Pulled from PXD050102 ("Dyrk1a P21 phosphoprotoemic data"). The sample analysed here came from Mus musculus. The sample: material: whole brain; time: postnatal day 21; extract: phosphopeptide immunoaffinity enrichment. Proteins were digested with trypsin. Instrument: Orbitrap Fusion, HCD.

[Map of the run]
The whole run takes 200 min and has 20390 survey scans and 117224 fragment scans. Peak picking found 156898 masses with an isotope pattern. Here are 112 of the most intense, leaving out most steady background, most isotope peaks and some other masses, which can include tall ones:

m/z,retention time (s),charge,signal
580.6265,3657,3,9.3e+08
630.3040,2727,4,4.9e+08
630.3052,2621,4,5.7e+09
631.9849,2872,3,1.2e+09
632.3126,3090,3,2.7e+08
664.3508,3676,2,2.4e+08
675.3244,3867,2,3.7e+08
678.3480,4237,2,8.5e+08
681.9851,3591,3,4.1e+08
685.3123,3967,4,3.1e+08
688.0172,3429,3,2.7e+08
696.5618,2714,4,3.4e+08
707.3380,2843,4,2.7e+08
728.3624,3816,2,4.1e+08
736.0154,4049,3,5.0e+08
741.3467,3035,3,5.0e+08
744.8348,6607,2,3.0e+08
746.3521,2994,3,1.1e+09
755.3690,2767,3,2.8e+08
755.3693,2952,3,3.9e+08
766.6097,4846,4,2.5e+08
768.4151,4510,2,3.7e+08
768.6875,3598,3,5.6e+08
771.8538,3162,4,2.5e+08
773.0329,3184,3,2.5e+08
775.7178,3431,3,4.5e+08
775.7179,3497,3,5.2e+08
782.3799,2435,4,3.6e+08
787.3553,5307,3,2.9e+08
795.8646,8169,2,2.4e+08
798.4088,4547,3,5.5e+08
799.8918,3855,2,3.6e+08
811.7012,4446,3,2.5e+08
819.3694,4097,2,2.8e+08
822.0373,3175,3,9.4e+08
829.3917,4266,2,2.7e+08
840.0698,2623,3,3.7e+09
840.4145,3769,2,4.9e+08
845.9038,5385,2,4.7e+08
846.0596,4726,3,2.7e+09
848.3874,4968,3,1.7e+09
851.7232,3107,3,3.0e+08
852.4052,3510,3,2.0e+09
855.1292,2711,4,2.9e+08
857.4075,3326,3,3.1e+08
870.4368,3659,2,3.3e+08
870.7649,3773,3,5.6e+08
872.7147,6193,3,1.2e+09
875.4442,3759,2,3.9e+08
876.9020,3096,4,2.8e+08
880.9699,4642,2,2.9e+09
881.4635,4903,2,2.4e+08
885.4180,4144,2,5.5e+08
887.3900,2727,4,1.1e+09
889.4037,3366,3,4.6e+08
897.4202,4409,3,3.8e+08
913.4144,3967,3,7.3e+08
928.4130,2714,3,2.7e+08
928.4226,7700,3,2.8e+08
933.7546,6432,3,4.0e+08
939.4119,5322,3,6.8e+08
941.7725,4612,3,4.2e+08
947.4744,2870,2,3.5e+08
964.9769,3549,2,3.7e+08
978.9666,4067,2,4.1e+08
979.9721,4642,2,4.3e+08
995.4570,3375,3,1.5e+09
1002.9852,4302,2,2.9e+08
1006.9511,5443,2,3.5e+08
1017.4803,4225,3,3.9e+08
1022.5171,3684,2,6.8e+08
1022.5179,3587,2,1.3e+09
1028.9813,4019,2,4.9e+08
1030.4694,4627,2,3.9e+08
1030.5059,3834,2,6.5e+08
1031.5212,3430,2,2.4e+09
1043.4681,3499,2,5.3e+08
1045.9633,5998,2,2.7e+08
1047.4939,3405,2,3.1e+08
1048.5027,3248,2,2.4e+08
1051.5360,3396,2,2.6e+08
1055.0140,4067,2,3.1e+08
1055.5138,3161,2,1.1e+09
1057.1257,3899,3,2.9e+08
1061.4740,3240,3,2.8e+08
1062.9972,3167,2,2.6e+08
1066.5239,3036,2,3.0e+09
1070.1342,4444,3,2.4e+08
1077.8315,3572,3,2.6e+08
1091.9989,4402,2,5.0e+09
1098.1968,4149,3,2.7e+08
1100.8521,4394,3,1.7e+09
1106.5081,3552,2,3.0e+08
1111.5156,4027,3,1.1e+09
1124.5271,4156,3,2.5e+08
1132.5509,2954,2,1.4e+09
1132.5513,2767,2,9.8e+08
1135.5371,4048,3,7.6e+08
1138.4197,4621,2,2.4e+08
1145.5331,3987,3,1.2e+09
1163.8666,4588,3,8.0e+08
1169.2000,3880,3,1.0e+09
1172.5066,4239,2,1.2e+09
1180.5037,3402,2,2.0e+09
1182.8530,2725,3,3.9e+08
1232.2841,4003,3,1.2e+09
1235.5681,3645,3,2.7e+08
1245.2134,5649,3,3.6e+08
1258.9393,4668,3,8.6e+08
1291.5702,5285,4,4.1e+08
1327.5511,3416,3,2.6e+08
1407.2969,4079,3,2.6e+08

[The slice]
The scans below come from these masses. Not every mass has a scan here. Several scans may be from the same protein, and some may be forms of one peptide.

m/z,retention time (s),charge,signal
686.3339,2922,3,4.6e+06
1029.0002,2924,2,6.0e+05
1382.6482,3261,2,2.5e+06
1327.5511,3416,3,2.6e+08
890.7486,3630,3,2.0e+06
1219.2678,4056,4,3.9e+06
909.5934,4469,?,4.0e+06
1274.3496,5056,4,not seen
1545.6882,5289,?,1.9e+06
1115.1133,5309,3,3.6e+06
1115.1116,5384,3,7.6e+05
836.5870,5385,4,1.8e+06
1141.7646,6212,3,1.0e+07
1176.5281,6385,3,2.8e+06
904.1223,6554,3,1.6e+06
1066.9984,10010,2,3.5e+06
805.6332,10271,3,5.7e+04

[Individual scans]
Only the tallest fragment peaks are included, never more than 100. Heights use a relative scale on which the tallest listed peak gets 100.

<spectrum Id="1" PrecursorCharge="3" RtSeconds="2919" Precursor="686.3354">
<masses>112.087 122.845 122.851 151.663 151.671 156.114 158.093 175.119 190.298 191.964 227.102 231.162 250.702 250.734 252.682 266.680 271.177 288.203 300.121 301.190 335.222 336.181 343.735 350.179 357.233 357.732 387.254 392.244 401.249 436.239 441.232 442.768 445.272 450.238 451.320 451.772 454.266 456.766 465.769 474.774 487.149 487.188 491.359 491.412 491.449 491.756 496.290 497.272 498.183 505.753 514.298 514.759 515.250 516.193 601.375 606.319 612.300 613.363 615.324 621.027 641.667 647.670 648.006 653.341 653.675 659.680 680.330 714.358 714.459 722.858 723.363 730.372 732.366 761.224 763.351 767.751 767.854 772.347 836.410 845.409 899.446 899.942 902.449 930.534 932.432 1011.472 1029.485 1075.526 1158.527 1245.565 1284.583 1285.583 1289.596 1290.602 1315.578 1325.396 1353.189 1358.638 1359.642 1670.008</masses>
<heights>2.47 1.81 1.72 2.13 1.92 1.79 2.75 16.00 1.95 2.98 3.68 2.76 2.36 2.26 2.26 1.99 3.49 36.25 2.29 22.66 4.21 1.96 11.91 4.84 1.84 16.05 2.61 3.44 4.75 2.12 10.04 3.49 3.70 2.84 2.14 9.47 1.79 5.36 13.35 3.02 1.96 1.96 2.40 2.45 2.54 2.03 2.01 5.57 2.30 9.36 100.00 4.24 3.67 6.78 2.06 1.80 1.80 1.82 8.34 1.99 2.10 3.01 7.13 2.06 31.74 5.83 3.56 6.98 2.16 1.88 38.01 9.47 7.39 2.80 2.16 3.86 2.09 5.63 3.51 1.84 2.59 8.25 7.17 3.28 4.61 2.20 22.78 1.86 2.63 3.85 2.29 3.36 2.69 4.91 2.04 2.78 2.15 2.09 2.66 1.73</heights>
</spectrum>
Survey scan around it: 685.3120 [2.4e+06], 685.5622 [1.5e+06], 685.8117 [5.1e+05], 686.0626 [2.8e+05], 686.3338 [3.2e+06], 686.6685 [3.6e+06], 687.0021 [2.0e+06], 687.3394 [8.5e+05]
Possible peptides:
1. [+304.2071]-RAS[+79.9663]ISEPSDTDPELR	very strong
Source protein: Serine/threonine-protein kinase 11-interacting protein (Stk11ip, Q3TAA7)
Peak annotations: 514.30 = y4, 723.36 = b11-H3PO4++, 288.20 = y2, 653.68 = precursor-H3PO4+++, 1029.49 = y9, 301.19 = b3-H3PO4++, 357.73 = b4-H3PO4++, 175.12 = y1, 465.77 = b6-H3PO4++, 441.23 = b5-H2O++, 730.37 = y6, 505.75 = b6-H2O++, 615.32 = b9-H3PO4++, 516.19 = int(PSDTD), 772.35 = b11++, 497.27 = y4-NH3, 350.18 = b3++, 401.25 = b5-H3PO4++, 932.43 = y8, 514.76 = b6++, 1245.57 = y11, 227.10 = int(EP), 515.25 = y9++, 680.33 = precursor-H2O+++, 836.41 = b13-H3PO4++, 271.18 = y2-NH3, 930.53 = b6-H3PO4, 450.24 = b5++, 231.16 = b1++, 158.09 = y1-NH3, 1359.64 = y12 13C, 1158.53 = y10, 112.09 = imm(R-NH3), 300.12 = int(PSD), 763.35 = b11-H2O++, 714.46 = b4-H3PO4, 1358.64 = y12, 601.38 = b3-H3PO4, 496.29 = y4-H2O, 266.68 = b2++, 612.30 = y5-NH3

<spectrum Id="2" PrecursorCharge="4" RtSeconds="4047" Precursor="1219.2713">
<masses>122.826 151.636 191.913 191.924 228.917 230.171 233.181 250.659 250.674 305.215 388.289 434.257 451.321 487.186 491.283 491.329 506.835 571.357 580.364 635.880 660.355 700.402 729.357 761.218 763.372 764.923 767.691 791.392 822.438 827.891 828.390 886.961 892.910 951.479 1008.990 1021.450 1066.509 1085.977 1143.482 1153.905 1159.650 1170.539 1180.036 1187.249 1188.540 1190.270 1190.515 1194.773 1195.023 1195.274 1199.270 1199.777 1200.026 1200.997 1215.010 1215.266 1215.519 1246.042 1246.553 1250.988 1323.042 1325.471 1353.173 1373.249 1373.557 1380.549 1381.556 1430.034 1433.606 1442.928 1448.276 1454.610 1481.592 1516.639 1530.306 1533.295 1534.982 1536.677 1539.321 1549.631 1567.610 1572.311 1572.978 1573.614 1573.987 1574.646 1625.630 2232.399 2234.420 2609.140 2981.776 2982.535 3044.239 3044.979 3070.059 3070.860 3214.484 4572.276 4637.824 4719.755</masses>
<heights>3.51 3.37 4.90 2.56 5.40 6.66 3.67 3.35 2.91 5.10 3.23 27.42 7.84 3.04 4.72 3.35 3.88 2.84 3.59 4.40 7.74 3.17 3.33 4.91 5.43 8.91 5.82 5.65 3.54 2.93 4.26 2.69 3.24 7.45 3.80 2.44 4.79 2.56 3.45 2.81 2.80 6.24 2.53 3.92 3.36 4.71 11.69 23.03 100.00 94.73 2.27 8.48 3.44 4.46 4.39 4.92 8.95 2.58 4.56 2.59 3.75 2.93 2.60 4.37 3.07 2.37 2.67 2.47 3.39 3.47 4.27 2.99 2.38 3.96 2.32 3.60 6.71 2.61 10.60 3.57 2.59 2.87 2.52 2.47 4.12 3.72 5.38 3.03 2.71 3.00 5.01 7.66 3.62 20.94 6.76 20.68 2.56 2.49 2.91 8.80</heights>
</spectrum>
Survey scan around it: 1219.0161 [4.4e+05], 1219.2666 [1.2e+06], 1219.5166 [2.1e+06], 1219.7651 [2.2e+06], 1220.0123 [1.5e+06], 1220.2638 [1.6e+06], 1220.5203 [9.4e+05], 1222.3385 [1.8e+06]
Possible peptides:
1. [+304.2071]-EPEMPGPREES[+79.9663]EEEEEDDEDDDEEDEEEEK[+304.2071]EK[+304.2071]	very strong
Source protein: Protein DEK (Dek, Q7TNV0)
Peak annotations: 1195.02 = precursor-H3PO4++++ 13C, 1195.27 = precursor-H3PO4++++ 13C2, 434.26 = b1, 1194.77 = precursor-H3PO4++++, 1215.52 = precursor-NH3++++ 13C2, 764.92 = y7++, 451.32 = y1, 660.36 = b3, 951.48 = y10++, 791.39 = b4, 763.37 = b11-H3PO4++, 305.22 = cleaved tag, 1215.27 = precursor-NH3++++ 13C, 1066.51 = y12++, 1246.55 = y15++ 13C, 1201.00 = b18-H3PO4++, 635.88 = y5++, 1215.01 = precursor-NH3++++, 828.39 = b12-H3PO4++ 13C, 506.84 = y3++, 1008.99 = y11++, 1323.04 = b20-H3PO4++, 580.36 = y2, 822.44 = y8++, 1143.48 = b17-H3PO4++, 1188.54 = y14++, 700.40 = y6++, 827.89 = b12-H3PO4++, 571.36 = y4++, 886.96 = y9++, 1246.04 = y15++, 1085.98 = b16-H3PO4++, 1180.04 = y14-NH3++, 1021.45 = b15-H3PO4++, 1380.55 = b21-H3PO4++

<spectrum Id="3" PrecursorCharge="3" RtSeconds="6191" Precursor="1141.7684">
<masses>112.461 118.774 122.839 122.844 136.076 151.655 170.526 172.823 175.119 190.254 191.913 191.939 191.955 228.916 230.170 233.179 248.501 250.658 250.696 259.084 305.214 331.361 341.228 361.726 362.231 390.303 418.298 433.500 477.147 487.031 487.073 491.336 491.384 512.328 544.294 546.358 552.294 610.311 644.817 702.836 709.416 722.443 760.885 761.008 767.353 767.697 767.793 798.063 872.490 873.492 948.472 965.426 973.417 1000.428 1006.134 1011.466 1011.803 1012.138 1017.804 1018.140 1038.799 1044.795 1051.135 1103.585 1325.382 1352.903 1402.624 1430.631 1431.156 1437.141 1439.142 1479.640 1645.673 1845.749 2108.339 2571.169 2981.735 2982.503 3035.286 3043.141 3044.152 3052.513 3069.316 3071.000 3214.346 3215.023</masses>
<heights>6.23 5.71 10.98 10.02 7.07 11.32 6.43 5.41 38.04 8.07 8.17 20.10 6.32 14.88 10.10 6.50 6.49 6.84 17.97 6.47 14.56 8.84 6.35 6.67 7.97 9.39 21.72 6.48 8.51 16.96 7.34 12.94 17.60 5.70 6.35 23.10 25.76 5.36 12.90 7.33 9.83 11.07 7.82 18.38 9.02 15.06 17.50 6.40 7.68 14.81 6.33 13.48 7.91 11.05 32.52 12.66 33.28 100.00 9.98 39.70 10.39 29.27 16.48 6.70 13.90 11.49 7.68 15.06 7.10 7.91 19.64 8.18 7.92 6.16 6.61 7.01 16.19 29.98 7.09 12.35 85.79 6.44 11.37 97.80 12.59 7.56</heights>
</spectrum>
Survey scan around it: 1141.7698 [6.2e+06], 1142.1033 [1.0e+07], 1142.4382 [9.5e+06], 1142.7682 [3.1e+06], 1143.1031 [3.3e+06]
Possible peptides:
1. [+304.2071]-LQYYY[+79.9663]S[+79.9663]T[+79.9663]S[+79.9663]EDEDSDHEDK[+304.2071]DR	very weak
2. [+304.2071]-LQYYY[+79.9663]S[+79.9663]TS[+79.9663]EDEDS[+79.9663]DHEDK[+304.2071]DR	very weak
3. [+304.2071]-LQYYYS[+79.9663]T[+79.9663]S[+79.9663]EDEDS[+79.9663]DHEDK[+304.2071]DR	very weak
4. [+304.2071]-LQYYY[+79.9663]S[+79.9663]T[+79.9663]SEDEDS[+79.9663]DHEDK[+304.2071]DR	very weak
Source protein: Phosducin-like protein (Pdcl, Q9DBX2), if the peptide is right
Peak annotations (top candidate): 175.12 = y1, 552.29 = y6++, 546.36 = b2, 418.30 = b1, 305.21 = cleaved tag, 644.82 = y8-NH3++, 722.44 = y3, 709.42 = b3, 390.30 = a1, 1402.62 = y9-H2O, 872.49 = b4, 136.08 = imm(Y), 1103.59 = y6, 361.73 = y3++

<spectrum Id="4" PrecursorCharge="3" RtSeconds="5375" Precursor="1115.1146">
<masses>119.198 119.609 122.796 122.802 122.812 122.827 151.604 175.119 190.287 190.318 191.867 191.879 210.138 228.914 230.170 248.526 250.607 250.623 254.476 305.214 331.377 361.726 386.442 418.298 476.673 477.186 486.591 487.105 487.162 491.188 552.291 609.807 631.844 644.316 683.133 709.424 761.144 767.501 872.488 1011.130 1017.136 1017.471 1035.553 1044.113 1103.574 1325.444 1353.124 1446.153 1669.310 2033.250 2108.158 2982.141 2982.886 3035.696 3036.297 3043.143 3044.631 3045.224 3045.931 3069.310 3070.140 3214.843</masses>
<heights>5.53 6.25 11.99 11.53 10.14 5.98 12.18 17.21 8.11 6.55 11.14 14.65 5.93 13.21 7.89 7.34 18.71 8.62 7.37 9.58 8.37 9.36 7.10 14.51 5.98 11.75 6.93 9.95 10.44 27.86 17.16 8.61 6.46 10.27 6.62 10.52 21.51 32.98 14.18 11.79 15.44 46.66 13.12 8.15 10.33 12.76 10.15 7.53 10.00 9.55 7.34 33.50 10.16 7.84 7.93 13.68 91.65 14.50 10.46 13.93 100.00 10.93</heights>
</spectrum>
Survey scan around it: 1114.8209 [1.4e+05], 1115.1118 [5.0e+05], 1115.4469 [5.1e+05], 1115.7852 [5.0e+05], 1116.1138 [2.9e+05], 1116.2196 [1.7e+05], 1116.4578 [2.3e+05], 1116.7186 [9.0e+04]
Possible peptides:
1. [+304.2071]-LQYYYS[+79.9663]TS[+79.9663]EDEDS[+79.9663]DHEDK[+304.2071]DR	very weak
2. [+304.2071]-LQYYYST[+79.9663]S[+79.9663]EDEDS[+79.9663]DHEDK[+304.2071]DR	very weak
3. [+304.2071]-LQYYYS[+79.9663]T[+79.9663]SEDEDS[+79.9663]DHEDK[+304.2071]DR	very weak
Source protein: Phosducin-like protein (Pdcl, Q9DBX2)
Peak annotations (top candidate): 175.12 = y1, 552.29 = y6++, 418.30 = b1, 872.49 = b4, 1035.55 = b5, 709.42 = b3, 1103.57 = y6, 644.32 = y8-H3PO4++, 305.21 = cleaved tag, 361.73 = y3++, 609.81 = y7++

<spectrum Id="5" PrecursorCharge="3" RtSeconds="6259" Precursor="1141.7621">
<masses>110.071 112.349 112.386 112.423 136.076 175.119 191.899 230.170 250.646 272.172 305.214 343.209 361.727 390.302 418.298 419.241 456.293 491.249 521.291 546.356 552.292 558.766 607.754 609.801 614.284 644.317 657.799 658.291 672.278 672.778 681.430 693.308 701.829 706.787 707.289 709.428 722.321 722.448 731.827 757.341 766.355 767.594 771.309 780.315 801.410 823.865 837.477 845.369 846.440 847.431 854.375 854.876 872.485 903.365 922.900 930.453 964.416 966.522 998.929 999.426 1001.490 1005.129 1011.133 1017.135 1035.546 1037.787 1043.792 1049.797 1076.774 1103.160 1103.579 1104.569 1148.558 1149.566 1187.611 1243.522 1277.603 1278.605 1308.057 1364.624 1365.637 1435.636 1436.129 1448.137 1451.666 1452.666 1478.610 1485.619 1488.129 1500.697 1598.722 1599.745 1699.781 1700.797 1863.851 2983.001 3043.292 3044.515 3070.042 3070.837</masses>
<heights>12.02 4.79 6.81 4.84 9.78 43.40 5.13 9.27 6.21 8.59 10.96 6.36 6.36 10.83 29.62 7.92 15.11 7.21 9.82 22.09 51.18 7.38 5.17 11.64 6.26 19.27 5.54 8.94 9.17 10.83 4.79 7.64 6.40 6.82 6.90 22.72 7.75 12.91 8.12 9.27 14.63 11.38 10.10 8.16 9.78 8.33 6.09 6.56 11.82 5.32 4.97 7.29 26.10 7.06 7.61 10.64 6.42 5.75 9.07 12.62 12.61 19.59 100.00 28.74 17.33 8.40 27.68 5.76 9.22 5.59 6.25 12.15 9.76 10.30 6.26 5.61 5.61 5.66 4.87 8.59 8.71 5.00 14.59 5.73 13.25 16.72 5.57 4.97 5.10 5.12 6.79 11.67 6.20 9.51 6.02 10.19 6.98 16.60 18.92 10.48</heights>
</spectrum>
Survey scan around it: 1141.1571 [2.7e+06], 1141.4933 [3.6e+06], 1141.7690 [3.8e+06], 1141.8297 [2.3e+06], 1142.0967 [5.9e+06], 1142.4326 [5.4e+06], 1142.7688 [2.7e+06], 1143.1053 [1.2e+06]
Possible peptides:
1. [+304.2071]-LQYYYS[+79.9663]T[+79.9663]S[+79.9663]EDEDS[+79.9663]DHEDK[+304.2071]DR	strong
Source protein: Phosducin-like protein (Pdcl, Q9DBX2)
Peak annotations: 552.29 = y6++, 175.12 = y1, 418.30 = b1, 872.49 = b4, 546.36 = b2, 644.32 = y8-H3PO4++, 1035.55 = b5, 766.36 = y10-H3PO4++, 722.45 = y3, 1104.57 = b6-H3PO4, 110.07 = imm(H), 609.80 = y7++, 305.21 = cleaved tag, 390.30 = a1, 136.08 = imm(Y), 823.87 = y11-H3PO4++, 419.24 = y4++, 693.31 = y8++, 701.83 = y9-H3PO4++, 361.73 = y3++, 1103.58 = y6, 837.48 = y4, 966.52 = y5, 681.43 = a3

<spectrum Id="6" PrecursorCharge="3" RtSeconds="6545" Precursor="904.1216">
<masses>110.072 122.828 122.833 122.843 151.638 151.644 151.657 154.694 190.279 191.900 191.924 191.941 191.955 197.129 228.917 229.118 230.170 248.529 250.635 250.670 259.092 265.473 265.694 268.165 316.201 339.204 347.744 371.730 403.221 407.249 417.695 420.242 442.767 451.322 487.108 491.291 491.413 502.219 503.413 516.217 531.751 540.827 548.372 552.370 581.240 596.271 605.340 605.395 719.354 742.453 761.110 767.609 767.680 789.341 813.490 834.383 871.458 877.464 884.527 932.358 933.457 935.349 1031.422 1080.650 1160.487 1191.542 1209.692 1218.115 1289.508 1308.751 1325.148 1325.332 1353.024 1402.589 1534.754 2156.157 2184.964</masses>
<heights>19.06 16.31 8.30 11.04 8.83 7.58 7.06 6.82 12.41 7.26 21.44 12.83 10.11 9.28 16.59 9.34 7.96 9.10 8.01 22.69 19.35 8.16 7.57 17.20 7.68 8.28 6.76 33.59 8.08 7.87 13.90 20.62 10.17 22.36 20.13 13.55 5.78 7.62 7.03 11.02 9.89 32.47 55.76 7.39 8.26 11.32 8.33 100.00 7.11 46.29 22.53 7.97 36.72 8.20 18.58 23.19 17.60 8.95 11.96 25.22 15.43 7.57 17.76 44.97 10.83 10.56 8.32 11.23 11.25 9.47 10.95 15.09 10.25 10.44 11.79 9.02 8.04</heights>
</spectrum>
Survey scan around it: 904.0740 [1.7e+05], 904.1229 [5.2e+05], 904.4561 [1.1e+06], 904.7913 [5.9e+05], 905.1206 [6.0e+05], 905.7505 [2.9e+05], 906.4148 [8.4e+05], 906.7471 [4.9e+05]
Possible peptides:
1. [+304.2071]-DTS[+79.9663]EDVEELVEPVAAHGPK[+304.2071]	moderate
2. [+304.2071]-DT[+79.9663]SEDVEELVEPVAAHGPK[+304.2071]	very weak
Source protein: 26S proteasome non-ATPase regulatory subunit 1 (Psmd1, Q3TXS7)
Peak annotations (top candidate): 605.40 = y3, 548.37 = y2, 742.45 = y4, 1080.65 = y8, 371.73 = y4++, 540.83 = y8++, 932.36 = b5, 834.38 = b5-H3PO4, 451.32 = y1, 420.24 = b1, 259.09 = int(EE), 110.07 = imm(H), 813.49 = y5, 1031.42 = b6, 871.46 = precursor-H3PO4+++, 268.17 = int(PVA), 933.46 = b6-H3PO4, 884.53 = y6, 1289.51 = b8, 1191.54 = b8-H3PO4, 1402.59 = b9, 442.77 = y6++, 1308.75 = y10, 229.12 = int(VE), 197.13 = int(PV), 1209.69 = y9, 339.20 = int(PVAA), 407.25 = y5++, 719.35 = b4-H3PO4

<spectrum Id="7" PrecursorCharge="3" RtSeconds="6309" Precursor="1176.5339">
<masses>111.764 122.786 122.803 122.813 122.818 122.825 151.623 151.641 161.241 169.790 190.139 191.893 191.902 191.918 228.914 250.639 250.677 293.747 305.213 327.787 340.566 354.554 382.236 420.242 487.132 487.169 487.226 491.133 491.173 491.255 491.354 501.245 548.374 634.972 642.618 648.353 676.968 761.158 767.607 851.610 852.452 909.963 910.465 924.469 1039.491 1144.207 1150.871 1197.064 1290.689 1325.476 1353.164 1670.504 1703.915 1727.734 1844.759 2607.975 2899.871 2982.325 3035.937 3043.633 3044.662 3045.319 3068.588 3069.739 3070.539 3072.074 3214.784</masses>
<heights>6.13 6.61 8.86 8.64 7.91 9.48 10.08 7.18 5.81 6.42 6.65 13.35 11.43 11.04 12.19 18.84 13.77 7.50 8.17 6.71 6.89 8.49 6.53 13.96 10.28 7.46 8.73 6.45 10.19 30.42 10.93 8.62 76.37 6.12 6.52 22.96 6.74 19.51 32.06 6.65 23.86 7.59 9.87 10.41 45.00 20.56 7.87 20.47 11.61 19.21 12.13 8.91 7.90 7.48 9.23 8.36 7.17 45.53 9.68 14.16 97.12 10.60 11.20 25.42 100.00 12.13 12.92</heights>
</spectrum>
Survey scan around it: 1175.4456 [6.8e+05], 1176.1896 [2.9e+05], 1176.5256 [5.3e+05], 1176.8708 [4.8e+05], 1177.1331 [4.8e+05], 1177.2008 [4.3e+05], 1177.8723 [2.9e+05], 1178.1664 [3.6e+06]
Possible peptides:
1. [+304.2071]-DLDFEDPY[+79.9663]EDSNGRAEPEVTGSGDPK[+304.2071]	weak
2. [+304.2071]-DLDFEDPYEDS[+79.9663]NGRAEPEVTGSGDPK[+304.2071]	very weak
Source protein: SH2 domain-containing adapter protein D (Shd, O88834)
Peak annotations (top candidate): 548.37 = y2, 1039.49 = b6, 852.45 = y14++, 648.35 = b3, 420.24 = b1, 1290.69 = y10, 924.47 = b5, 305.21 = cleaved tag

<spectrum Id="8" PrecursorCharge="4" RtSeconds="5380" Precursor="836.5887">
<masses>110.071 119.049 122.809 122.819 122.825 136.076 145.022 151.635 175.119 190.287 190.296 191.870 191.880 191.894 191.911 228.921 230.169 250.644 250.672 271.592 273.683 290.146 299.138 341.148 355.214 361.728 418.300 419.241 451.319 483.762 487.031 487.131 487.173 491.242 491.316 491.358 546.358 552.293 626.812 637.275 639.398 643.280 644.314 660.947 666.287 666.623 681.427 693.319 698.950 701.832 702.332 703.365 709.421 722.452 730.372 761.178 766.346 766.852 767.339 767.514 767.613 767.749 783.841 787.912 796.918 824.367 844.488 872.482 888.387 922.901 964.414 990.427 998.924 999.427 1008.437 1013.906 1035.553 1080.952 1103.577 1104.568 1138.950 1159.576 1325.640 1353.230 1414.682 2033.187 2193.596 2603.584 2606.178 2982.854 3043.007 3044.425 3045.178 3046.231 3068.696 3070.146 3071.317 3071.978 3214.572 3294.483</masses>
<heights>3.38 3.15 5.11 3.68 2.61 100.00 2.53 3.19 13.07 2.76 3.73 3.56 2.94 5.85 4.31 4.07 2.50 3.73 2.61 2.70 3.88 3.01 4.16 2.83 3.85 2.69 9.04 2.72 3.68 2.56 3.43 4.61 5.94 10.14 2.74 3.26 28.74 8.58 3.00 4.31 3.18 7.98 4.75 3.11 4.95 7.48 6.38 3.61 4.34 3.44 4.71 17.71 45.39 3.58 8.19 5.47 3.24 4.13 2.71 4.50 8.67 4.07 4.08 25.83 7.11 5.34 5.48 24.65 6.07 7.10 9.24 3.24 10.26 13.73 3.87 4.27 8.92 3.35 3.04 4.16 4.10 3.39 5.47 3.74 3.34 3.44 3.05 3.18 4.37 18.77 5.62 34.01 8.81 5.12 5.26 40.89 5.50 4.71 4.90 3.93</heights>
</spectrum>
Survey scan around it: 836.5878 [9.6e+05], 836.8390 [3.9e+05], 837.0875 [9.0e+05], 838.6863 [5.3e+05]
Relative to scan 5, the neutral mass is about 79.94 Da lighter. The peaks in common include scan 5's b4, b5, y1, y3, y3++, y4++, y6 and y6++.
Possible peptides:
1. [+304.2071]-LQYYYS[+79.9663]TS[+79.9663]EDEDS[+79.9663]DHEDK[+304.2071]DR	moderate
2. [+304.2071]-LQYYYS[+79.9663]T[+79.9663]SEDEDS[+79.9663]DHEDK[+304.2071]DR	very weak
3. [+304.2071]-LQYYYST[+79.9663]S[+79.9663]EDEDS[+79.9663]DHEDK[+304.2071]DR	very weak
Source protein: Phosducin-like protein (Pdcl, Q9DBX2)
Peak annotations (top candidate): 136.08 = imm(Y), 709.42 = b3, 546.36 = b2, 872.48 = b4, 175.12 = y1, 418.30 = b1, 1035.55 = b5, 552.29 = y6++, 681.43 = a3, 888.39 = y12-H3PO4++, 844.49 = a4, 644.31 = y8-H3PO4++, 702.33 = y9-H3PO4++ 13C, 1104.57 = b6-H3PO4, 766.85 = y10-H3PO4++ 13C, 722.45 = y3, 701.83 = y9-H3PO4++, 110.07 = imm(H), 766.35 = y10-H3PO4++, 1103.58 = y6, 290.15 = y2, 419.24 = y4++, 361.73 = y3++, 483.76 = y5++

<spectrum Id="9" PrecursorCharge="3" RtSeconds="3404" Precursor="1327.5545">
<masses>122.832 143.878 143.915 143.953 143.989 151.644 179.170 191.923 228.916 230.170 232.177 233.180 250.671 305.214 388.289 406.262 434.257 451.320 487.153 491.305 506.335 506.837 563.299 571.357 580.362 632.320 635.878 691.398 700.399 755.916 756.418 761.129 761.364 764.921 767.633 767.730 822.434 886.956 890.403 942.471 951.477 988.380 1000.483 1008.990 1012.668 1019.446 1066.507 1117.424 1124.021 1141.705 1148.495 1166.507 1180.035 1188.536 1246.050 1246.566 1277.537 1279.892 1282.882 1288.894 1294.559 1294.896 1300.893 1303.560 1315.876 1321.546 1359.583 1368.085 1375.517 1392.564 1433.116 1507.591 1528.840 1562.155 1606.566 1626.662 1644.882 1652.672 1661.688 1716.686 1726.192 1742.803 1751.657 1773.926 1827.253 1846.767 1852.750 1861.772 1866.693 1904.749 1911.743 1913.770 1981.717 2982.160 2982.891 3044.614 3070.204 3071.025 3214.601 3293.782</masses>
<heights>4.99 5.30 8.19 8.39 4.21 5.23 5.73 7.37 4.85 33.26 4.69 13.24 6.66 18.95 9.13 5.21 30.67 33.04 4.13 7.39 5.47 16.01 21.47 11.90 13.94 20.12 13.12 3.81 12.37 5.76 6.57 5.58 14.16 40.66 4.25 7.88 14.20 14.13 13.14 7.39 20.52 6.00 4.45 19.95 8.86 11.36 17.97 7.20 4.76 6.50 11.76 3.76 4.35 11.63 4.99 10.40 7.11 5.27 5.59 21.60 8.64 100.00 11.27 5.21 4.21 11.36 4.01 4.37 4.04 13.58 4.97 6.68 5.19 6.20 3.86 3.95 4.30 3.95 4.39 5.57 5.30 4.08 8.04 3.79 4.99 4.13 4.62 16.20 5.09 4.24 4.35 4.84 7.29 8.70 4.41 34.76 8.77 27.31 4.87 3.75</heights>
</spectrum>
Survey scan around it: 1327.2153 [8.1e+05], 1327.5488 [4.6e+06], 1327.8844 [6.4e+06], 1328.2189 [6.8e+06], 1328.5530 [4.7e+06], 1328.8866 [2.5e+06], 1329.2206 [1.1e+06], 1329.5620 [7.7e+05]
Compared with scan 2, this peptide measures about 893.41 Da lighter. Shared peaks include that scan's y7++, y8++, y9++, y10++, y11++, y12++, y14++ and y15++.
Possible peptides:
1. [+304.2071]-EES[+79.9663]EEEEEDDEDDDEEDEEEEK[+304.2071]EK[+304.2071]	very strong
Source protein: Protein DEK (Dek, Q7TNV0)
Peak annotations: 1294.90 = precursor-H3PO4+++, 764.92 = y7++, 451.32 = y1, 434.26 = b1, 563.30 = b2, 951.48 = y10++, 632.32 = b3-H3PO4, 1008.99 = y11++, 305.21 = cleaved tag, 1066.51 = y12++, 506.84 = y3++, 822.43 = y8++, 761.36 = b4-H3PO4, 886.96 = y9++, 580.36 = y2, 1392.56 = b9-H3PO4, 890.40 = b5-H3PO4, 635.88 = y5++, 700.40 = y6++, 571.36 = y4++, 1148.50 = b7-H3PO4, 1188.54 = y14++, 1019.45 = b6-H3PO4, 1321.55 = precursor-H2O+++, 1012.67 = y3, 1294.56 = y16-H2O++, 1751.66 = b12-H3PO4, 942.47 = y10-H2O++, 1981.72 = b14-H3PO4, 1117.42 = b6, 1277.54 = b8-H3PO4, 1507.59 = b10-H3PO4, 756.42 = y7-H2O++ 13C, 1141.71 = y4, 988.38 = b5, 755.92 = y7-H2O++, 1716.69 = b23-H3PO4++, 1303.56 = y16++, 406.26 = a1, 1528.84 = y7, 1866.69 = b13-H3PO4, 1246.05 = y15++, 1124.02 = y13++, 1000.48 = y11-NH3++, 1368.09 = y17++, 1180.04 = y14-NH3++, 1375.52 = b8, 1359.58 = y17-NH3++, 691.40 = y6-H2O++

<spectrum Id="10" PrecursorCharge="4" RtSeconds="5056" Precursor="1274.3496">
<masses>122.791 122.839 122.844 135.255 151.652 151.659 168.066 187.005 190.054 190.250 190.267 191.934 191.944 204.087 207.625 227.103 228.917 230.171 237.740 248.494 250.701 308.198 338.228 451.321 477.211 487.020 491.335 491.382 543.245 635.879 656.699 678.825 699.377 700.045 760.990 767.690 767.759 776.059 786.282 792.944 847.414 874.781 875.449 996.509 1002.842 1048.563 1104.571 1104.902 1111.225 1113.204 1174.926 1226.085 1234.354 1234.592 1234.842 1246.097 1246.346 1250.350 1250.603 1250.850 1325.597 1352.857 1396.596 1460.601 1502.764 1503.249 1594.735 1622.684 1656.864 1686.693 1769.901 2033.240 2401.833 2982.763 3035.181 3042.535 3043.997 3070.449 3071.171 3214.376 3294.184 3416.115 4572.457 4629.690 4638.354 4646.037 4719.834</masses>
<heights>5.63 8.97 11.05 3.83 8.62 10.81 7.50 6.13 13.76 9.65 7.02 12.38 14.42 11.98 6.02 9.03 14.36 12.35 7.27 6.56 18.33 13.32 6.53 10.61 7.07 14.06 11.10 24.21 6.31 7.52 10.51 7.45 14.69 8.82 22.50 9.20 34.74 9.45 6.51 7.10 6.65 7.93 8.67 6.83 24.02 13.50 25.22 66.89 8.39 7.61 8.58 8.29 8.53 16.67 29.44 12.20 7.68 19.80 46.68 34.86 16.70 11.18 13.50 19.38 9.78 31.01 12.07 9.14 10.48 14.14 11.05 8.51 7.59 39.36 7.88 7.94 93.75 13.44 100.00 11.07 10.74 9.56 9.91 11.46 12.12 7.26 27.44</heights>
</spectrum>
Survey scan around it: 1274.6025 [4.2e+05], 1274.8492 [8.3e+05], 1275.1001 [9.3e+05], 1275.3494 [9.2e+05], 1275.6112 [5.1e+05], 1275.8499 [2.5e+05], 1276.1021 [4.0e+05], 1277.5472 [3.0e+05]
Possible peptides:
1. [+42.0106]-M[+15.9949]DTSENRPENEVPEPPLPVADQVS[+79.9663]NDERPEGGAEEEEK[+304.2071]K[+304.2071]	weak
Source protein: Apoptotic chromatin condensation inducer in the nucleus (Acin1, Q9JIX8), if the peptide is right
Peak annotations: 1460.60 = b12, 699.38 = y13+++, 1686.69 = b14, 190.05 = b1, 1048.56 = y13++, 1396.60 = b12-CH4SO, 451.32 = y1, 635.88 = y5++, 792.94 = y9++, 338.23 = y3+++

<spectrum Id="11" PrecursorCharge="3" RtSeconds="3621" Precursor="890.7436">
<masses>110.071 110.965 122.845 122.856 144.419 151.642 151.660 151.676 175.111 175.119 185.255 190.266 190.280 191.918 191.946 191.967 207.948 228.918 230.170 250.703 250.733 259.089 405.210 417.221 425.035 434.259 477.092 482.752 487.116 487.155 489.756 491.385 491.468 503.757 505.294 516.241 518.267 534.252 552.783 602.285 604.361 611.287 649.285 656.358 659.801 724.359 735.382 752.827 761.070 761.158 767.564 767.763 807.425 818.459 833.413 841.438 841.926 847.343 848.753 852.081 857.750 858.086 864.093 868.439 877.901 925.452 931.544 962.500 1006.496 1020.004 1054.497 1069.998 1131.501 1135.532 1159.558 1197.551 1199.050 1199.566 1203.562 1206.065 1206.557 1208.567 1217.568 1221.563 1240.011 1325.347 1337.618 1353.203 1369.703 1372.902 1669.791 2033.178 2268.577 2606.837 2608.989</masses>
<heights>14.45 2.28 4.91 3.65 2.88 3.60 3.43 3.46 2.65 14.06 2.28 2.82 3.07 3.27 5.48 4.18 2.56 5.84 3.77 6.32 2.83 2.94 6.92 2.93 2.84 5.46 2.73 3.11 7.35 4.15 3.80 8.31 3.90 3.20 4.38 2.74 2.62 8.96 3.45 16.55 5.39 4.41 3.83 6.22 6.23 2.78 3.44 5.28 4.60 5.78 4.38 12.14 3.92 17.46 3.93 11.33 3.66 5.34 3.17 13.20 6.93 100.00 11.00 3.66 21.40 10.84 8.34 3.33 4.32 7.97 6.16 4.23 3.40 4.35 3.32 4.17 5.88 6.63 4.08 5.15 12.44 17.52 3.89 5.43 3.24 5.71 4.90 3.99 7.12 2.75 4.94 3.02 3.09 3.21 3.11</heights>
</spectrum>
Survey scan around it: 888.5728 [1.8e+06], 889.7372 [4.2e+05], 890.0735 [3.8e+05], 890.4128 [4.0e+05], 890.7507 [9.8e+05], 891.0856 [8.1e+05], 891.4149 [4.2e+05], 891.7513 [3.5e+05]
Possible peptides:
1. [+304.2071]-EAVVDLHADDSRIS[+79.9663]EDETER	strong
2. [+304.2071]-EAVVDLHADDS[+79.9663]RISEDETER	very weak
Source protein: Apoptotic chromatin condensation inducer in the nucleus (Acin1, Q9JIX8)
Peak annotations (top candidate): 858.09 = precursor-H3PO4+++, 877.90 = y15-H3PO4++, 818.46 = b5, 602.29 = y10-H3PO4++, 110.07 = imm(H), 175.12 = y1, 534.25 = y4, 931.54 = b6, 1020.00 = b16-H3PO4++, 1369.70 = b10, 405.21 = y3, 1199.57 = b19-H3PO4++, 659.80 = y11-H3PO4++, 434.26 = b1, 604.36 = b3, 847.34 = y7-H3PO4, 752.83 = y13-H3PO4++, 505.29 = b2, 1070.00 = y19-H3PO4++, 1203.56 = y10-H3PO4, 649.29 = y5, 962.50 = b15-H3PO4++, 516.24 = y4-H2O

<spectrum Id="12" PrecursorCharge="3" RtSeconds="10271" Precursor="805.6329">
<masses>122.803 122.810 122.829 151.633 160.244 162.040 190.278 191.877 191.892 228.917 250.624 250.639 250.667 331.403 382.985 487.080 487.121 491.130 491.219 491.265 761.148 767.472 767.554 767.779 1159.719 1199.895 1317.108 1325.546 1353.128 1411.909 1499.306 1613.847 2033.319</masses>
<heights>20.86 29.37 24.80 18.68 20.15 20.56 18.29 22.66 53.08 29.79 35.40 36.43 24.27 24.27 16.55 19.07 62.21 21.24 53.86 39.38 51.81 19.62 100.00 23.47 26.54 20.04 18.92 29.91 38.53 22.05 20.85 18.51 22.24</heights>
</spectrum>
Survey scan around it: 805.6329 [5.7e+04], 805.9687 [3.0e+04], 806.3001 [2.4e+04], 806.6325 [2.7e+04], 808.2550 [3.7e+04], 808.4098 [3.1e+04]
Possible peptides: no confident match

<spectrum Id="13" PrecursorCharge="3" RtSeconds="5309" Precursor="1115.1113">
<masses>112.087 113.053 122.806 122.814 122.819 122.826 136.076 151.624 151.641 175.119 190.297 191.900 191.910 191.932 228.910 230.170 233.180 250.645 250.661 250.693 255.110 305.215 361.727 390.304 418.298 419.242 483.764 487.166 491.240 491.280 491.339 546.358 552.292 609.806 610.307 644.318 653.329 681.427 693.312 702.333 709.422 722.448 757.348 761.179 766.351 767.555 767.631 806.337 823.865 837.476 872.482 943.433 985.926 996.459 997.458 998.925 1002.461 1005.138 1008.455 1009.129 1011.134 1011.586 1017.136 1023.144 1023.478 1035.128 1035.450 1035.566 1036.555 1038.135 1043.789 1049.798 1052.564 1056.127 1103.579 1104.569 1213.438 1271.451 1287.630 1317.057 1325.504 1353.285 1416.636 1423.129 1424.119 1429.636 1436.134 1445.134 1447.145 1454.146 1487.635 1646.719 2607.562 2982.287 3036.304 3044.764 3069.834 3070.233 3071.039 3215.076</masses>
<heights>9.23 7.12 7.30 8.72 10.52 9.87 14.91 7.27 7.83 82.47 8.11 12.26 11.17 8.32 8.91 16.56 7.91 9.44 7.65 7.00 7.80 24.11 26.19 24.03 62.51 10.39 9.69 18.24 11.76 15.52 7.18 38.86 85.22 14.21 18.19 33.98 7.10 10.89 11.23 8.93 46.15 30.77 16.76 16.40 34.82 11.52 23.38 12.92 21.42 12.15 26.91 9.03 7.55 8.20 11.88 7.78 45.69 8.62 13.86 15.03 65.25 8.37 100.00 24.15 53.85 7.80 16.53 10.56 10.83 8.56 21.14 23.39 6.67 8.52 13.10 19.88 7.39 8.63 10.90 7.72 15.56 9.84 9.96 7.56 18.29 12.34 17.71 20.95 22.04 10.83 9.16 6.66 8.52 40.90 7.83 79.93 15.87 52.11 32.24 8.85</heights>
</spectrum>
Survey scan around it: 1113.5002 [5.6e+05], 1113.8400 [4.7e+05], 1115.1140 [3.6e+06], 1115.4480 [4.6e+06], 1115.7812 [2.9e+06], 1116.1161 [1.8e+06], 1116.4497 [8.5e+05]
Compared with scan 5, this peptide measures about 79.95 Da lighter. Shared peaks include that scan's y3, y3++, y4, y4++, y6, y6++, y7++ and y8++.
Possible peptides:
1. [+304.2071]-LQYYYS[+79.9663]TS[+79.9663]EDEDS[+79.9663]DHEDK[+304.2071]DR	moderate
2. [+304.2071]-LQYYYS[+79.9663]T[+79.9663]SEDEDS[+79.9663]DHEDK[+304.2071]DR	very weak
3. [+304.2071]-LQYYYST[+79.9663]S[+79.9663]EDEDS[+79.9663]DHEDK[+304.2071]DR	very weak
Source protein: Phosducin-like protein (Pdcl, Q9DBX2)
Peak annotations (top candidate): 552.29 = y6++, 175.12 = y1, 418.30 = b1, 709.42 = b3, 546.36 = b2, 766.35 = y10-H3PO4++, 644.32 = y8-H3PO4++, 722.45 = y3, 872.48 = b4, 361.73 = y3++, 305.22 = cleaved tag, 390.30 = a1, 823.87 = y11-H3PO4++, 1104.57 = b6-H3PO4, 610.31 = y7++ 13C, 136.08 = imm(Y), 609.81 = y7++, 1103.58 = y6, 806.34 = y10-H2O++, 837.48 = y4, 693.31 = y8++, 1287.63 = y8-H3PO4, 681.43 = a3, 419.24 = y4++, 483.76 = y5++, 112.09 = imm(R-NH3), 1646.72 = y11-H3PO4

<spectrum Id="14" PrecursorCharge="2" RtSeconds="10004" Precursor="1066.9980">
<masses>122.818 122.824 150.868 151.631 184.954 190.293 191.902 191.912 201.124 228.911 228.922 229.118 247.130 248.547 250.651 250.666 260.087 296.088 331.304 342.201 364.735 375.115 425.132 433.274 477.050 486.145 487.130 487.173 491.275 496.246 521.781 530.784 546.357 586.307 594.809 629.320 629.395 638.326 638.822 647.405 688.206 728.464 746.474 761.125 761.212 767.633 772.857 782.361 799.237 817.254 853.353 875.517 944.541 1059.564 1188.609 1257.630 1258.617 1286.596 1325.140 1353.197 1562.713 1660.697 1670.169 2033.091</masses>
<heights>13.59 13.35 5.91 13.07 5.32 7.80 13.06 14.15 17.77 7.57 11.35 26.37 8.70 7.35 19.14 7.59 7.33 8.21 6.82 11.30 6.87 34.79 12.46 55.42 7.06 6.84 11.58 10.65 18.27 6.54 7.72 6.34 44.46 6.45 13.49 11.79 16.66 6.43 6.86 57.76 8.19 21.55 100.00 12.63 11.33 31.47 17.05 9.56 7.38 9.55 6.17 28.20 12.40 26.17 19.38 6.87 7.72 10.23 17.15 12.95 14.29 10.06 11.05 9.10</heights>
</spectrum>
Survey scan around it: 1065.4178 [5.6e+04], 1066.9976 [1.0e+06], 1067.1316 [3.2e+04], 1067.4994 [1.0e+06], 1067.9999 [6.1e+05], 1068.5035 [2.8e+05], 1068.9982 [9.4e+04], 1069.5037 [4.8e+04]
Possible peptides:
1. [+304.2071]-QLTVES[+79.9663]DESGDDLLDI	very strong
Source protein: Sodium leak channel NALCN (Nalcn, Q8BXR5)
Peak annotations: 746.47 = b4, 647.41 = b3, 433.27 = b1, 546.36 = b2, 375.12 = int(SGDD), 875.52 = b5, 229.12 = y2-H2O, 1059.56 = b7-H3PO4, 728.46 = b4-H2O, 1188.61 = b8-H3PO4, 201.12 = int(TV), 629.40 = b3-H2O, 1562.71 = b12-H3PO4, 944.54 = b6-H3PO4, 342.20 = y3-H2O, 1286.60 = b8, 1660.70 = b12, 247.13 = y2, 260.09 = int(SGD)

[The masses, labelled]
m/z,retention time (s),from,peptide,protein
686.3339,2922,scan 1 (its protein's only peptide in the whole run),[+304.2071]-RAS[+79.9663]ISEPSDTDPELR,Stk11ip (rests on one peptide)
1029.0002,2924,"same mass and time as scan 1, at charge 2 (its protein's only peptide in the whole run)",[+304.2071]-RAS[+79.9663]ISEPSDTDPELR,Stk11ip (rests on one peptide)
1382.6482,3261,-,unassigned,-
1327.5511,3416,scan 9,[+304.2071]-EES[+79.9663]EEEEEDDEDDDEEDEEEEK[+304.2071]EK[+304.2071],Dek
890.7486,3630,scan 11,[+304.2071]-EAVVDLHADDSRIS[+79.9663]EDETER (site uncertain),Acin1
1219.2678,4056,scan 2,[+304.2071]-EPEMPGPREES[+79.9663]EEEEEDDEDDDEEDEEEEK[+304.2071]EK[+304.2071],Dek
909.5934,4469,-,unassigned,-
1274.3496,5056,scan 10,[+42.0106]-M[+15.9949]DTSENRPENEVPEPPLPVADQVS[+79.9663]NDERPEGGAEEEEK[+304.2071]K[+304.2071] (uncertain),"Acin1, if the peptide is right"
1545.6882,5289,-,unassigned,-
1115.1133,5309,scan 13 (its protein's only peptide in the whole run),[+304.2071]-LQYYYS[+79.9663]TS[+79.9663]EDEDS[+79.9663]DHEDK[+304.2071]DR (site uncertain),Pdcl (rests on one peptide)
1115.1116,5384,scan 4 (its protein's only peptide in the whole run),[+304.2071]-LQYYYS[+79.9663]TS[+79.9663]EDEDS[+79.9663]DHEDK[+304.2071]DR (site uncertain),Pdcl (rests on one peptide)
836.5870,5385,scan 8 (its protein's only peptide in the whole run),[+304.2071]-LQYYYS[+79.9663]TS[+79.9663]EDEDS[+79.9663]DHEDK[+304.2071]DR (site uncertain),Pdcl (rests on one peptide)
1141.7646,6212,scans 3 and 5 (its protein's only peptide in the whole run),[+304.2071]-LQYYYS[+79.9663]T[+79.9663]S[+79.9663]EDEDS[+79.9663]DHEDK[+304.2071]DR,Pdcl (rests on one peptide)
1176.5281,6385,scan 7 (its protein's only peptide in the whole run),[+304.2071]-DLDFEDPY[+79.9663]EDSNGRAEPEVTGSGDPK[+304.2071] (site uncertain),Shd (rests on one peptide)
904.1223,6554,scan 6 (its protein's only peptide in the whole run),[+304.2071]-DTS[+79.9663]EDVEELVEPVAAHGPK[+304.2071] (site uncertain),Psmd1 (rests on one peptide)
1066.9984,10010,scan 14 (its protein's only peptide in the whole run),[+304.2071]-QLTVES[+79.9663]DESGDDLLDI,Nalcn (rests on one peptide)
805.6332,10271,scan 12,unassigned,-

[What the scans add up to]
- Scans 2 and 9: 2 peptides of Protein DEK (Dek, Q7TNV0). These scans cover residues 23-54 of its 380 residues.